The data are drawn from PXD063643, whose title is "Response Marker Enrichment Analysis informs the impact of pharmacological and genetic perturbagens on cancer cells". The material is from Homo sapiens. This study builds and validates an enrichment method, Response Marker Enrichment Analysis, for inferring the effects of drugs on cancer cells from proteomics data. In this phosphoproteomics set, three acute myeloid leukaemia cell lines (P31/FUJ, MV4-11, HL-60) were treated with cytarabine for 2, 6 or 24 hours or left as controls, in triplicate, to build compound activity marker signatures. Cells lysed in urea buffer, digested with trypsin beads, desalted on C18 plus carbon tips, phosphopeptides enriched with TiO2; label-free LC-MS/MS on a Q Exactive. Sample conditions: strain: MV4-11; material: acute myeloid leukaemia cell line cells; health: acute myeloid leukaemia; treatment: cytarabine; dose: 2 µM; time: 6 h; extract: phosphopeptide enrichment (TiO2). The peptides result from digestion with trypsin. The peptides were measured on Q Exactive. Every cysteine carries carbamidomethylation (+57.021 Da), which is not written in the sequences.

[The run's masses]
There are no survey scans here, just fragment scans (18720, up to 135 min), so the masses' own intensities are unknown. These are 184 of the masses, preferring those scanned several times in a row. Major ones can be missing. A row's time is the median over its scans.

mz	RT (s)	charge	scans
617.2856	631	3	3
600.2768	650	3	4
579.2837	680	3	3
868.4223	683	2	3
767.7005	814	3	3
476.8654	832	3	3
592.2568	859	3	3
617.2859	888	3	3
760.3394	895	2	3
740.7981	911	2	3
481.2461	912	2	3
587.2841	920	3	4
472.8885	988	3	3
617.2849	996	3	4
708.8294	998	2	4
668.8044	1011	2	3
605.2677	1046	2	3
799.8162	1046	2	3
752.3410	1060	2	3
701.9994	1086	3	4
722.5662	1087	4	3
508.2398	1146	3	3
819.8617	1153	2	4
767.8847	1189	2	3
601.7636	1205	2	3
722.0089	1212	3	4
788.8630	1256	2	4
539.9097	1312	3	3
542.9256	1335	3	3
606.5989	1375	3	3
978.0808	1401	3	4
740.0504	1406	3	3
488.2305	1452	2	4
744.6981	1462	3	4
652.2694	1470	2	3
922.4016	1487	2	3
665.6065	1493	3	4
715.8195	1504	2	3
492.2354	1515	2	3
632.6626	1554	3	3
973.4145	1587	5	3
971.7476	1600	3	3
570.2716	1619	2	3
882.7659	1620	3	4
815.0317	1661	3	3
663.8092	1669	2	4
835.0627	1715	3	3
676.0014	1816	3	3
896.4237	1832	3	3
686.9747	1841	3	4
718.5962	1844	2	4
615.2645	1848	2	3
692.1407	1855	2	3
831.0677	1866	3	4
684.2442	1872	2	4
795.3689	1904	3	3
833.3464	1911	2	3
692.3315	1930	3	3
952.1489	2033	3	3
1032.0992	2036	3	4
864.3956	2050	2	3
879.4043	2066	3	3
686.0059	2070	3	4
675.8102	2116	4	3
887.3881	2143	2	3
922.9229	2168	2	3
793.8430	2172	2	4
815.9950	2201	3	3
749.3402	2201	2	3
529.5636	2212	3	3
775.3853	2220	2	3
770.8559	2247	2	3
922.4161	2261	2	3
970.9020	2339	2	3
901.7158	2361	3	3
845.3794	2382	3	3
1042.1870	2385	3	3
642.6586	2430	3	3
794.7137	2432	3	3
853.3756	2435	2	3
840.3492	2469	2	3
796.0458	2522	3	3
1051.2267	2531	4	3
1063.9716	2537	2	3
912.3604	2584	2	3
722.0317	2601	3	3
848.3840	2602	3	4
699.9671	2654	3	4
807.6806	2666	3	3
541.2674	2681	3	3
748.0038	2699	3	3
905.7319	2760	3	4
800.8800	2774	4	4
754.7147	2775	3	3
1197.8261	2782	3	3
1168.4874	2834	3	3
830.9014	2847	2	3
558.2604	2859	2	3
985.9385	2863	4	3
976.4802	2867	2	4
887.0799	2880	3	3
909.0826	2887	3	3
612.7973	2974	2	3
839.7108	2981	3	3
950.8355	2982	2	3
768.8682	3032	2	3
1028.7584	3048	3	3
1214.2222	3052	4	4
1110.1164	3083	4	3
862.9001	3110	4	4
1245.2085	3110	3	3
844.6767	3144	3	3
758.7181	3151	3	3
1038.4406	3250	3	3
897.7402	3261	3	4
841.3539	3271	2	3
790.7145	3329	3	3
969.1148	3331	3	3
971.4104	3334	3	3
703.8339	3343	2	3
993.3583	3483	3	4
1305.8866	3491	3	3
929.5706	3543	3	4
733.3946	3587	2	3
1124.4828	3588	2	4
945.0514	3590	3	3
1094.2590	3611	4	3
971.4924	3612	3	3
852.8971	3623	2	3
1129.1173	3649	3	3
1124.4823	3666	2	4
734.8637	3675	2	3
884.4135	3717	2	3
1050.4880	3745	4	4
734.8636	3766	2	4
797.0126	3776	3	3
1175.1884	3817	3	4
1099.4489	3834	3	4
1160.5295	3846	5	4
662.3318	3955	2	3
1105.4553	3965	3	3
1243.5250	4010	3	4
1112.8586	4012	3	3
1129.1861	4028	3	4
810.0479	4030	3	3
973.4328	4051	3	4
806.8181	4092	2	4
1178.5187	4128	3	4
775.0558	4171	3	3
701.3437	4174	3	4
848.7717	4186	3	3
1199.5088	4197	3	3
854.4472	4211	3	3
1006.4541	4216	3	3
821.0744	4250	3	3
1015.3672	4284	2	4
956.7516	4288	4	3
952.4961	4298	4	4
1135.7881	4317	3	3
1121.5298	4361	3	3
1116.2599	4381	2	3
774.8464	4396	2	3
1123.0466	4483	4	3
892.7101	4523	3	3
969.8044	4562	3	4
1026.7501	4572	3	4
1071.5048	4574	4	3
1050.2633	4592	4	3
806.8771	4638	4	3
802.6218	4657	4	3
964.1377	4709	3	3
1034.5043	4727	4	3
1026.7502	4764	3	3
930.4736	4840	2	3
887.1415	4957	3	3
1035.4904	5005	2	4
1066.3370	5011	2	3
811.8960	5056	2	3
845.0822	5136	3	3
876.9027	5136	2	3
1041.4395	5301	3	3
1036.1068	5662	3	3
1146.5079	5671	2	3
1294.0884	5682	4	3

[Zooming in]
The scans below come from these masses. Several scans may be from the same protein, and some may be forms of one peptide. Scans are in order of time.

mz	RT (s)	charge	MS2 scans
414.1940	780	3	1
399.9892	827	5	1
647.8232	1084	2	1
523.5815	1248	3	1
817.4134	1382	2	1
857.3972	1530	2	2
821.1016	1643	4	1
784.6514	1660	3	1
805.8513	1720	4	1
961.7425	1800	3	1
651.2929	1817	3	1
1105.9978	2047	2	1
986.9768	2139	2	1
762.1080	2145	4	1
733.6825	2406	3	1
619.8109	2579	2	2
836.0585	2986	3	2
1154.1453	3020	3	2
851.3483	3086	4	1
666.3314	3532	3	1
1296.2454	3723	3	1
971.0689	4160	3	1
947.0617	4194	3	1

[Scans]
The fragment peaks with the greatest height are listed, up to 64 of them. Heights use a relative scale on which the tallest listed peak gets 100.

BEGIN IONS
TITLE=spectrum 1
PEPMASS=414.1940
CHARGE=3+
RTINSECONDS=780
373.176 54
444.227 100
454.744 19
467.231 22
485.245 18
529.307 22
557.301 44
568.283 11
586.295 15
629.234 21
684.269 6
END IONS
Candidate peptides:
- RTDALTSS[Phospho]PGR | possible
- RTDALTS[Phospho]SPGR | unlikely
From: DNA replication licensing factor MCM2 (MCM2, P49736)
What each peak is, taking the likeliest candidate: 373.18 b_3 | 444.23 b_4 | 485.25 y_5-H3PO4 | 529.31 a_5 | 557.30 b_5 | 586.30 y_6-H3PO4 | 684.27 y_6

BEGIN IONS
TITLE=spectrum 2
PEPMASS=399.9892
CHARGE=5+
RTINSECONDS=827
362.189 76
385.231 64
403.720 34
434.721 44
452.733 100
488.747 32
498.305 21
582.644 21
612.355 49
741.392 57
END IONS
Candidate peptides:
- TS[Phospho]SKHKEDVYENLHTK | unlikely
- TSS[Phospho]KHKEDVYENLHTK | unlikely
- T[Phospho]SSKHKEDVYENLHTK | unlikely
From: Tyrosine-protein phosphatase non-receptor type 6 (PTPN6, P29350)
What each peak is, taking the likeliest candidate: 362.19 y_6-H2O(2+) | 452.73 y_7(2+) | 498.31 y_4 | 612.36 y_5 | 741.39 y_6

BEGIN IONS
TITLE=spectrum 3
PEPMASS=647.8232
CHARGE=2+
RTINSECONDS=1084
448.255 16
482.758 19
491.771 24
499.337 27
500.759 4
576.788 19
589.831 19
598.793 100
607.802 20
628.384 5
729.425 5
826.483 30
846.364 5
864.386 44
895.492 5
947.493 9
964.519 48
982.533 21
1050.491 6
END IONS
Candidate peptides:
- TLSS[Phospho]PTEPVKR | probable
From: Proteasome subunit beta type-10 (PSMB10, P40306)
What each peak is: 448.26 y_8-H3PO4(2+) | 491.77 y_9-H3PO4(2+) | 499.34 y_4 | 628.38 y_5 | 729.43 y_6 | 826.48 y_7 | 895.49 y_8-H3PO4 | 982.53 y_9-H3PO4

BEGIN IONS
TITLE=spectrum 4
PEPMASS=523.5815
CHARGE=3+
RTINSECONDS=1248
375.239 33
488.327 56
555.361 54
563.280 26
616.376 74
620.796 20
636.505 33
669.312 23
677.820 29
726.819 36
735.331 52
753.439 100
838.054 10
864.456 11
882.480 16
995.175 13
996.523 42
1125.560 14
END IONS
Candidate peptides:
- VDNDENEHQLSLR | confident
From: Nucleophosmin (NPM1, P06748)
What each peak is: 375.24 y_3 | 488.33 y_4 | 563.28 y_9(2+) | 616.38 y_5 | 620.80 y_10(2+) | 669.31 y_11-NH3(2+) | 677.82 y_11(2+) | 726.82 y_12-NH3(2+) | 735.33 y_12(2+) | 753.44 y_6 | 864.46 y_7-H2O | 882.48 y_7 | 996.52 y_8 | 1125.56 y_9

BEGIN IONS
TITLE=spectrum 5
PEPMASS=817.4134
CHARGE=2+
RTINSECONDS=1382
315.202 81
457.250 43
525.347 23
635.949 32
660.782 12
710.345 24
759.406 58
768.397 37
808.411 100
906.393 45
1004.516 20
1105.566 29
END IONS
Candidate peptides:
- TLNAETPKSS[Phospho]PLPAK | likely
- TLNAETPKS[Phospho]SPLPAK | unlikely
From: 7SK snRNA methylphosphate capping enzyme (MEPCE, Q7L2J0)
What each peak is, taking the likeliest candidate: 315.20 y_3 | 710.35 y_13(2+) | 808.41 parent-H2O(2+) | 1004.52 y_9 | 1105.57 y_10

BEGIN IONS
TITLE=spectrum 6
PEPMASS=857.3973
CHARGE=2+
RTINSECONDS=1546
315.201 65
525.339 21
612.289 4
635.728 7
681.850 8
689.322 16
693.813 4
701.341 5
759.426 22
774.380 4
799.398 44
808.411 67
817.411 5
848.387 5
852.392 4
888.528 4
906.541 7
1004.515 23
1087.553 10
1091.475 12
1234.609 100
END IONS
Candidate peptides:
- TLNAET[Phospho]PKSS[Phospho]PLPAK | likely
- TLNAET[Phospho]PKS[Phospho]SPLPAK | unlikely
From: 7SK snRNA methylphosphate capping enzyme (MEPCE, Q7L2J0)
What each peak is, taking the likeliest candidate: 315.20 y_3 | 525.34 y_5 | 612.29 b_6-H3PO4 | 701.34 y_13-H3PO4(2+) | 808.41 parent-H3PO4(2+) | 848.39 parent-H2O(2+) | 906.54 y_9-H3PO4 | 1004.52 y_9 | 1087.55 y_10-H3PO4 | 1091.48 b_10-H3PO4

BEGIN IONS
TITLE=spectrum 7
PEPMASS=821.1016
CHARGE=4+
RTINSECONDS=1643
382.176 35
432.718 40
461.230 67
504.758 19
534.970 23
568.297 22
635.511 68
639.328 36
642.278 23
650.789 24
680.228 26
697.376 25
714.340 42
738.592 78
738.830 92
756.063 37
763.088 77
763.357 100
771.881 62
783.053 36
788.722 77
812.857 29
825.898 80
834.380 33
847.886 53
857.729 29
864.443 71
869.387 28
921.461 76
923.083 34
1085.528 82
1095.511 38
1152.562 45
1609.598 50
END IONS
Candidate peptides:
- CAPSAGS[Phospho]PAAAVGRES[Phospho]PGAAATSSSGPQAQQHR via the M+2 peak | unlikely
- CAPS[Phospho]AGS[Phospho]PAAAVGRESPGAAATSSSGPQAQQHR via the M+2 peak | unlikely
- CAPS[Phospho]AGSPAAAVGRES[Phospho]PGAAATSSSGPQAQQHR via the M+2 peak | unlikely
From: 7SK snRNA methylphosphate capping enzyme (MEPCE, Q7L2J0), if the peptide is right
What each peak is, taking the likeliest candidate: 432.72 y_7(2+) | 461.23 y_8(2+) | 504.76 y_9(2+) | 568.30 y_4 | 639.33 y_5 | 825.90 y_17(2+) | 864.44 y_7 | 921.46 y_8 | 1095.51 y_10

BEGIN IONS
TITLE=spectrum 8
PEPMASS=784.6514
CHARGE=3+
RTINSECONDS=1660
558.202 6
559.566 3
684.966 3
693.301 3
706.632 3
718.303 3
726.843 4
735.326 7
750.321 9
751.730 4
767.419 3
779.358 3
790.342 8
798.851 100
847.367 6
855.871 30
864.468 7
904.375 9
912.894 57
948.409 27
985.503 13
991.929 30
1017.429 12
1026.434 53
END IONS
Candidate peptides:
- TTS[Phospho]SANNPNLMYQDECDRR | likely
- T[Phospho]TSSANNPNLMYQDECDRR | unlikely
- TT[Phospho]SSANNPNLMYQDECDRR | unlikely
From: Probable ATP-dependent RNA helicase DDX17 (DDX17, Q92841)
What each peak is, taking the likeliest candidate: 693.30 y_10(2+) | 718.30 y_5-NH3 | 735.33 y_5 | 750.32 y_11(2+) | 790.34 y_12-NH3(2+) | 798.85 y_12(2+) | 855.87 y_13(2+) | 904.38 y_14-NH3(2+) | 912.89 y_14(2+) | 948.41 y_15(2+) | 991.93 y_16(2+) | 1026.43 y_17-H3PO4(2+)

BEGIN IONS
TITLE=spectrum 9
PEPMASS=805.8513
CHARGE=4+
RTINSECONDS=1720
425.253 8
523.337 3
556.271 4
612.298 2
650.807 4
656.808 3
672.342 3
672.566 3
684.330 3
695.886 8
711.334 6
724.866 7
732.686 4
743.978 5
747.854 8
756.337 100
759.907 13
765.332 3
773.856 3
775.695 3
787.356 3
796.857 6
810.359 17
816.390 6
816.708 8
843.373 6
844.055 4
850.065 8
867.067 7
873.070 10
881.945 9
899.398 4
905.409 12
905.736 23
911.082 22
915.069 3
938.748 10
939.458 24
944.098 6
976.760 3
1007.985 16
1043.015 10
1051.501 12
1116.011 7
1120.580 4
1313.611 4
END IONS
Candidate peptides:
- EY[Phospho]VNSTSEESHDEDEIRPVQQQDLHR | unlikely
- EYVNS[Phospho]TSEESHDEDEIRPVQQQDLHR | unlikely
- EYVNSTS[Phospho]EESHDEDEIRPVQQQDLHR | unlikely
- EYVNST[Phospho]SEESHDEDEIRPVQQQDLHR | unlikely
From: Outer mitochondrial transmembrane helix translocase (ATAD1, Q8NBU5)
What each peak is, taking the likeliest candidate: 759.91 y_12(2+) | 787.36 y_19(3+) | 850.07 y_21(3+) | 881.95 y_14(2+) | 939.46 y_15(2+) | 1007.99 y_16(2+) | 1051.50 y_17(2+) | 1116.01 y_18(2+) | 1120.58 y_9

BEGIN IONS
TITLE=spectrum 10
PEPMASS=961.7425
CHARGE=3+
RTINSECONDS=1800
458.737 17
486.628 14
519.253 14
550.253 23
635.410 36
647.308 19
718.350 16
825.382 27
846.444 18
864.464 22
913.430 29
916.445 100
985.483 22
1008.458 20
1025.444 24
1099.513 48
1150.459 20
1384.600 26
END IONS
Candidate peptides:
- AETEEAAHSVSQEMSVNS[Phospho]PTAQESQR | probable
From: Zinc finger and BTB domain-containing protein 40 (ZBTB40, Q9NUA8)
What each peak is: 519.25 y_4 | 550.25 y_10-H3PO4(2+) | 647.31 y_5 | 718.35 y_6 | 916.45 y_8 | 985.48 y_9-H3PO4 | 1025.44 b_10 | 1099.51 y_10-H3PO4

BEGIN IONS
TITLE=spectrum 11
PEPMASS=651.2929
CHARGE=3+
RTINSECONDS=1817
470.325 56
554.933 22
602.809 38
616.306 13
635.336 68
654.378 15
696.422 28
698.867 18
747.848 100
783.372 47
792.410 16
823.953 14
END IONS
Candidate peptides:
- DSSPASGTDRDS[Phospho]PEPLLK | possible
- DSSPASGT[Phospho]DRDSPEPLLK | unlikely
- DSSPAS[Phospho]GTDRDSPEPLLK | unlikely
From: Homeobox protein HMX3 (HMX3, A6NHT5), if the peptide is right
What each peak is, taking the likeliest candidate: 470.33 y_4 | 554.93 y_15(3+) | 696.42 y_6 | 698.87 y_13-H3PO4(2+) | 747.85 y_13(2+) | 783.37 y_14(2+)

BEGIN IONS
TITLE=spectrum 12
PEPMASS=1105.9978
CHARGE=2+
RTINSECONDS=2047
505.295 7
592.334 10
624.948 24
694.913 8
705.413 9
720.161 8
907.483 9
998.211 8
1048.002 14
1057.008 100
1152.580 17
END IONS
Candidate peptides:
- KGSSSS[Phospho]VCSVASSSDISLGSTK | unlikely
- KGSSS[Phospho]SVCSVASSSDISLGSTK | unlikely
- KGSS[Phospho]SSVCSVASSSDISLGSTK | unlikely
- KGS[Phospho]SSSVCSVASSSDISLGSTK | unlikely
From: E3 ubiquitin-protein ligase HECTD1 (HECTD1, Q9ULT8), if the peptide is right
What each peak is, taking the likeliest candidate: 505.30 y_5 | 592.33 y_6 | 705.41 y_7 | 907.48 y_9 | 1057.01 parent-H3PO4(2+) | 1152.58 y_12

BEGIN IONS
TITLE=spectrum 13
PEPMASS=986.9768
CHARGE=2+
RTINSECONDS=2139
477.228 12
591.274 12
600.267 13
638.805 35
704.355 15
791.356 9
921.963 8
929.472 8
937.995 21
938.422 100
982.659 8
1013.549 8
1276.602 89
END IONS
Candidate peptides:
- AHQGTGAGIS[Phospho]PVILNSGEGK | possible
- AHQGT[Phospho]GAGISPVILNSGEGK | unlikely
From: mRNA-decapping enzyme 1B (DCP1B, Q8IZD4), if the peptide is right
What each peak is, taking the likeliest candidate: 477.23 y_5 | 591.27 y_6 | 638.81 y_12-NH3(2+) | 704.36 y_7 | 938.00 parent-H3PO4(2+) | 1013.55 y_10 | 1276.60 y_12-NH3

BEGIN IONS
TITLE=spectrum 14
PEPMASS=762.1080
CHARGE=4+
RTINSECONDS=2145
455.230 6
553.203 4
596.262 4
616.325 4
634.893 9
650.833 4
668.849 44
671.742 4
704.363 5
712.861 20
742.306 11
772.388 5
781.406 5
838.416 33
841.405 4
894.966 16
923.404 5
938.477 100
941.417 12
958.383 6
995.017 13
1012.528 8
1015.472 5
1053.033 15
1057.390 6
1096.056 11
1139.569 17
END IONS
Candidate peptides:
- TGS[Phospho]NISGASSDISLDEQYKHQLEETKK | possible
- T[Phospho]GSNISGASSDISLDEQYKHQLEETKK | unlikely
- TGSNIS[Phospho]GASSDISLDEQYKHQLEETKK | unlikely
From: Oxysterol-binding protein 1 (OSBP, P22059)
What each peak is, taking the likeliest candidate: 455.23 b_5-H3PO4 | 553.20 b_5 | 616.33 y_5-H2O | 772.39 y_12-NH3(2+) | 838.42 y_13(2+) | 894.97 y_14(2+) | 938.48 y_15(2+) | 995.02 y_16(2+) | 1012.53 y_8 | 1057.39 b_11 | 1096.06 y_18(2+) | 1139.57 y_19(2+)

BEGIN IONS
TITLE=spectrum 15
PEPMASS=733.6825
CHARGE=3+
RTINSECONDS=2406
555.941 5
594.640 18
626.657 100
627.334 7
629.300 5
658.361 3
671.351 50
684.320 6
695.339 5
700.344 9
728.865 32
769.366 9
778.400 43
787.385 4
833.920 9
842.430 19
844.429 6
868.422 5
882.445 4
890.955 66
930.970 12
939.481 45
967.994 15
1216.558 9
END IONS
Candidate peptides:
- S[Phospho]PGPPQVDGTPTMSLERPPR | probable
From: Phosphoinositide 3-kinase adapter protein 1 (PIK3AP1, Q6ZUJ8)
What each peak is: 626.66 y_17(3+) | 671.35 y_12(2+) | 728.87 y_13(2+) | 778.40 y_14(2+) | 833.92 y_15-NH3(2+) | 842.43 y_15(2+) | 882.45 y_16-NH3(2+) | 890.96 y_16(2+) | 930.97 y_17-NH3(2+) | 939.48 y_17(2+) | 967.99 y_18(2+)

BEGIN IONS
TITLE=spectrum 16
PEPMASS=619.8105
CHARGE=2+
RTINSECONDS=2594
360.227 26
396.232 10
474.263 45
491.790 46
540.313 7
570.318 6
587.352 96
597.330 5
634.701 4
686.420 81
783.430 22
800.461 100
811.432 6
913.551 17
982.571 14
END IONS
Candidate peptides:
- ASS[Phospho]LNVLNVGGK | probable
- AS[Phospho]SLNVLNVGGK | unlikely
From: Isoform J of Kinesin light chain 1 (KLC1, Q07866-4) (or a close relative)
What each peak is, taking the likeliest candidate: 360.23 y_4 | 474.26 y_5 | 491.79 y_10-H3PO4(2+) | 570.32 y_6-NH3 | 587.35 y_6 | 686.42 y_7 | 783.43 y_8-NH3 | 800.46 y_8 | 913.55 y_9 | 982.57 y_10-H3PO4

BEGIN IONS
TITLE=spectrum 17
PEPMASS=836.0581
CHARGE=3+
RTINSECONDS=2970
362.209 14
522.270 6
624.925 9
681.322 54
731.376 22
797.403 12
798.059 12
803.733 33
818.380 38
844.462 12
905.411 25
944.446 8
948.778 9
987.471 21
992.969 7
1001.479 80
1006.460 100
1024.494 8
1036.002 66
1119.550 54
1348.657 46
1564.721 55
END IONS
Candidate peptides:
- HSLPS[Phospho]GLGLSETQITSHGFDNTK | likely
- HSLPSGLGLS[Phospho]ETQITSHGFDNTK | unlikely
- HS[Phospho]LPSGLGLSETQITSHGFDNTK | unlikely
From: Arfaptin-1 (ARFIP1, P53367)
What each peak is, taking the likeliest candidate: 362.21 y_3 | 681.32 y_6 | 731.38 b_8-H3PO4 | 818.38 y_7 | 844.46 b_9-H3PO4 | 905.41 y_8 | 944.45 y_18-NH3(2+) | 987.47 y_19-H3PO4(2+) | 1006.46 y_9 | 1036.00 y_20-H3PO4(2+) | 1119.55 y_10 | 1348.66 y_12 | 1564.72 y_14

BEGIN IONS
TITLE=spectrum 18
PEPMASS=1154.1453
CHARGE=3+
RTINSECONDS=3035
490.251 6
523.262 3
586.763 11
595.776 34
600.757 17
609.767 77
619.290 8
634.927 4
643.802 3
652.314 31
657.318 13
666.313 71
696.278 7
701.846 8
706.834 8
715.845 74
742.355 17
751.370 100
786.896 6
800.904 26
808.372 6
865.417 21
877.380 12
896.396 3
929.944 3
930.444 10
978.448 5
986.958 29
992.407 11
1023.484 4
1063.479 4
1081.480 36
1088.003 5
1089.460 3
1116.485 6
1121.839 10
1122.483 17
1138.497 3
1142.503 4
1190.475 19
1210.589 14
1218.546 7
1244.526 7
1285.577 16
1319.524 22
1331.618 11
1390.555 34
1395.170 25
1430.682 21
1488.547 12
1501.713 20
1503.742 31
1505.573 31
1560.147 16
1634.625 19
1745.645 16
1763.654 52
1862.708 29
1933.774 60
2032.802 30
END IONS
Candidate peptides: no peptide assigned

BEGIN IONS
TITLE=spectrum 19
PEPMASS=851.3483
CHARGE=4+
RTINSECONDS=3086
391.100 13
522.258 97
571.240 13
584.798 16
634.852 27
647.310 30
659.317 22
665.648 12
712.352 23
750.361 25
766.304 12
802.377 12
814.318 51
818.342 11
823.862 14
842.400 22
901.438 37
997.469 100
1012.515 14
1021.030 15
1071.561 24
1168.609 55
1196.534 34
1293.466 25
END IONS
Candidate peptides:
- CDDS[Phospho]PRTPSNTPSAEADWS[Phospho]PGLELHPDYK | possible
- CDDSPRT[Phospho]PSNTPSAEADWS[Phospho]PGLELHPDYK | unlikely
From: Deoxynucleoside triphosphate triphosphohydrolase SAMHD1 (SAMHD1, Q9Y3Z3), if the peptide is right
What each peak is, taking the likeliest candidate: 522.26 y_4 | 571.24 internal-PSAEAD | 584.80 y_10(2+) | 659.32 y_5 | 712.35 y_12-H3PO4(2+) | 814.32 b_7-H3PO4 | 901.44 y_7 | 997.47 y_18-H3PO4(2+) | 1071.56 y_9 | 1168.61 y_10 | 1293.47 b_11-H2O

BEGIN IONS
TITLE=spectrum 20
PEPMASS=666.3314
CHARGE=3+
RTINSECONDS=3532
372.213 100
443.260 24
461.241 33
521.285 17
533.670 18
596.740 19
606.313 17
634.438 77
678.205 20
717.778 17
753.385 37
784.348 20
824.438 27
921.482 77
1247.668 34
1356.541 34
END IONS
Candidate peptides:
- PS[Phospho]PAISVSVSAPAFYAPQK | possible
- PSPAISVS[Phospho]VSAPAFYAPQK | unlikely
- PSPAIS[Phospho]VSVSAPAFYAPQK | unlikely
- PSPAISVSVS[Phospho]APAFYAPQK | unlikely
From: Zyxin (ZYX, Q15942)
What each peak is, taking the likeliest candidate: 443.26 y_4 | 461.24 y_8(2+) | 606.31 y_5 | 753.39 y_6 | 824.44 y_7 | 921.48 y_8

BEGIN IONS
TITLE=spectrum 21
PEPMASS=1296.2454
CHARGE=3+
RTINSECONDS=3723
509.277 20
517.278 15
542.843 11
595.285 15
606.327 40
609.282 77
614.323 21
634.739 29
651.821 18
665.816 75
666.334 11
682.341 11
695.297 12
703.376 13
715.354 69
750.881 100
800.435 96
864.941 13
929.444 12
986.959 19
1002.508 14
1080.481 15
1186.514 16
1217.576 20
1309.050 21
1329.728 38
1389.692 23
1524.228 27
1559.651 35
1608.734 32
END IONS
Candidate peptides:
- CGSGPVHISGQHLVAVEEDAES[Phospho]EDEEEEDVKLLSI | possible
- CGSGPVHISGQHLVAVEEDAESEDEEEEDVKLLS[Phospho]I | possible
From: Nucleophosmin (NPM1, P06748)
What each peak is, taking the likeliest candidate: 609.28 b_12(2+) | 665.82 b_13(2+) | 695.30 b_7 | 715.35 b_14(2+) | 750.88 b_15(2+) | 864.94 b_17(2+) | 929.44 b_18(2+) | 986.96 b_19(2+) | 1080.48 b_11

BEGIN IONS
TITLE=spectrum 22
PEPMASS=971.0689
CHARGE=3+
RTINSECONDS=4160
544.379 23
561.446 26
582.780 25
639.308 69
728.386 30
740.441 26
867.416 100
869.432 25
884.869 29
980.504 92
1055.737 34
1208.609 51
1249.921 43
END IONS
Candidate peptides:
- NPPPQDYESDDDSY[Phospho]EVLDLTEYAR | unlikely
- NPPPQDYES[Phospho]DDDSYEVLDLTEYAR | unlikely
- NPPPQDYESDDDS[Phospho]YEVLDLTEYAR | unlikely
- NPPPQDY[Phospho]ESDDDSYEVLDLTEYAR | unlikely
From: FUN14 domain-containing protein 1 (FUNDC1, Q8IVP5), if the peptide is right
What each peak is, taking the likeliest candidate: 639.31 y_5 | 867.42 y_7 | 884.87 y_14(2+) | 980.50 y_8 | 1208.61 y_10

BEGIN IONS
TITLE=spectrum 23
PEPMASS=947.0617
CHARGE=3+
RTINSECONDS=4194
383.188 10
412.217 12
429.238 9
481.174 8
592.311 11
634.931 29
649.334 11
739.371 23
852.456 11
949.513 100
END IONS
Candidate peptides:
- S[Phospho]VVDM[Oxidation]DLDDTDDGDDNAPLFYQPGK via the M+1 peak | likely
- SVVDM[Oxidation]DLDDT[Phospho]DDGDDNAPLFYQPGK via the M+1 peak | unlikely
- S[Phospho]VVDM[Oxidation]DLDDTDDGDDN[Deamidated]APLFYQPGK | unlikely
From: E3 ubiquitin-protein ligase UBR5 (UBR5, O95071)
What each peak is, taking the likeliest candidate: 383.19 b_4-H3PO4 | 412.22 y_4-NH3 | 429.24 y_4 | 481.17 b_4 | 592.31 y_5 | 649.33 internal-PLFYQ | 739.37 y_6 | 852.46 y_7 | 949.51 y_8

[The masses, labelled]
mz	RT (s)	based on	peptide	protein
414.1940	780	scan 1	RTDALTSS[Phospho]PGR (site uncertain)	MCM2
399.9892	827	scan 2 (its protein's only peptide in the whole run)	TS[Phospho]SKHKEDVYENLHTK (site uncertain)	PTPN6 (rests on one peptide)
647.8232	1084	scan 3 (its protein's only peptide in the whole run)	TLSS[Phospho]PTEPVKR	PSMB10 (rests on one peptide)
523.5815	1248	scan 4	VDNDENEHQLSLR	NPM1
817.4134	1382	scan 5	TLNAETPKSS[Phospho]PLPAK (site uncertain)	MEPCE
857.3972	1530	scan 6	TLNAET[Phospho]PKSS[Phospho]PLPAK (site uncertain)	MEPCE
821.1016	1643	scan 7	CAPSAGS[Phospho]PAAAVGRES[Phospho]PGAAATSSSGPQAQQHR via the M+2 peak (only a guess)	MEPCE, if the peptide is right
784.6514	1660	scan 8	TTS[Phospho]SANNPNLMYQDECDRR (site uncertain)	DDX17
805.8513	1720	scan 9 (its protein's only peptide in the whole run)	EY[Phospho]VNSTSEESHDEDEIRPVQQQDLHR (site uncertain)	ATAD1 (rests on one peptide)
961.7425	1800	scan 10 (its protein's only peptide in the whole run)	AETEEAAHSVSQEMSVNS[Phospho]PTAQESQR	ZBTB40 (rests on one peptide)
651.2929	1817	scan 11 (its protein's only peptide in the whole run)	DSSPASGTDRDS[Phospho]PEPLLK (only a guess)	HMX3, if the peptide is right (rests on one peptide)
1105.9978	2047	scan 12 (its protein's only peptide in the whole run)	KGSSSS[Phospho]VCSVASSSDISLGSTK (only a guess)	HECTD1, if the peptide is right (rests on one peptide)
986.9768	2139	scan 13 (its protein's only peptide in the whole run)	AHQGTGAGIS[Phospho]PVILNSGEGK (uncertain)	DCP1B, if the peptide is right (rests on one peptide)
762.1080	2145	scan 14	TGS[Phospho]NISGASSDISLDEQYKHQLEETKK (site uncertain)	OSBP
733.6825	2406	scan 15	S[Phospho]PGPPQVDGTPTMSLERPPR	PIK3AP1
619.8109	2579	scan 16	ASS[Phospho]LNVLNVGGK (site uncertain)	KLC1 (or a close relative)
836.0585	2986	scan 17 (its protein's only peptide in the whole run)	HSLPS[Phospho]GLGLSETQITSHGFDNTK (site uncertain)	ARFIP1 (rests on one peptide)
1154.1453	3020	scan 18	unknown	-
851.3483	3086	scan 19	CDDS[Phospho]PRTPSNTPSAEADWS[Phospho]PGLELHPDYK (uncertain)	SAMHD1, if the peptide is right
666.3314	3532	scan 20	PS[Phospho]PAISVSVSAPAFYAPQK (site uncertain)	ZYX
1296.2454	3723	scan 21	CGSGPVHISGQHLVAVEEDAES[Phospho]EDEEEEDVKLLSI (site uncertain)	NPM1
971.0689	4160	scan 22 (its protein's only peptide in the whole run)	NPPPQDYESDDDSY[Phospho]EVLDLTEYAR (only a guess)	FUNDC1, if the peptide is right (rests on one peptide)
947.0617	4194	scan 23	S[Phospho]VVDM[Oxidation]DLDDTDDGDDNAPLFYQPGK via the M+1 peak (modification uncertain)	UBR5

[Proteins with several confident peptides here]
- Scans 4 and 21: 2 peptides of Nucleophosmin (NPM1, P06748). These scans cover residues 33-45 and 104-138 of its 294 residues.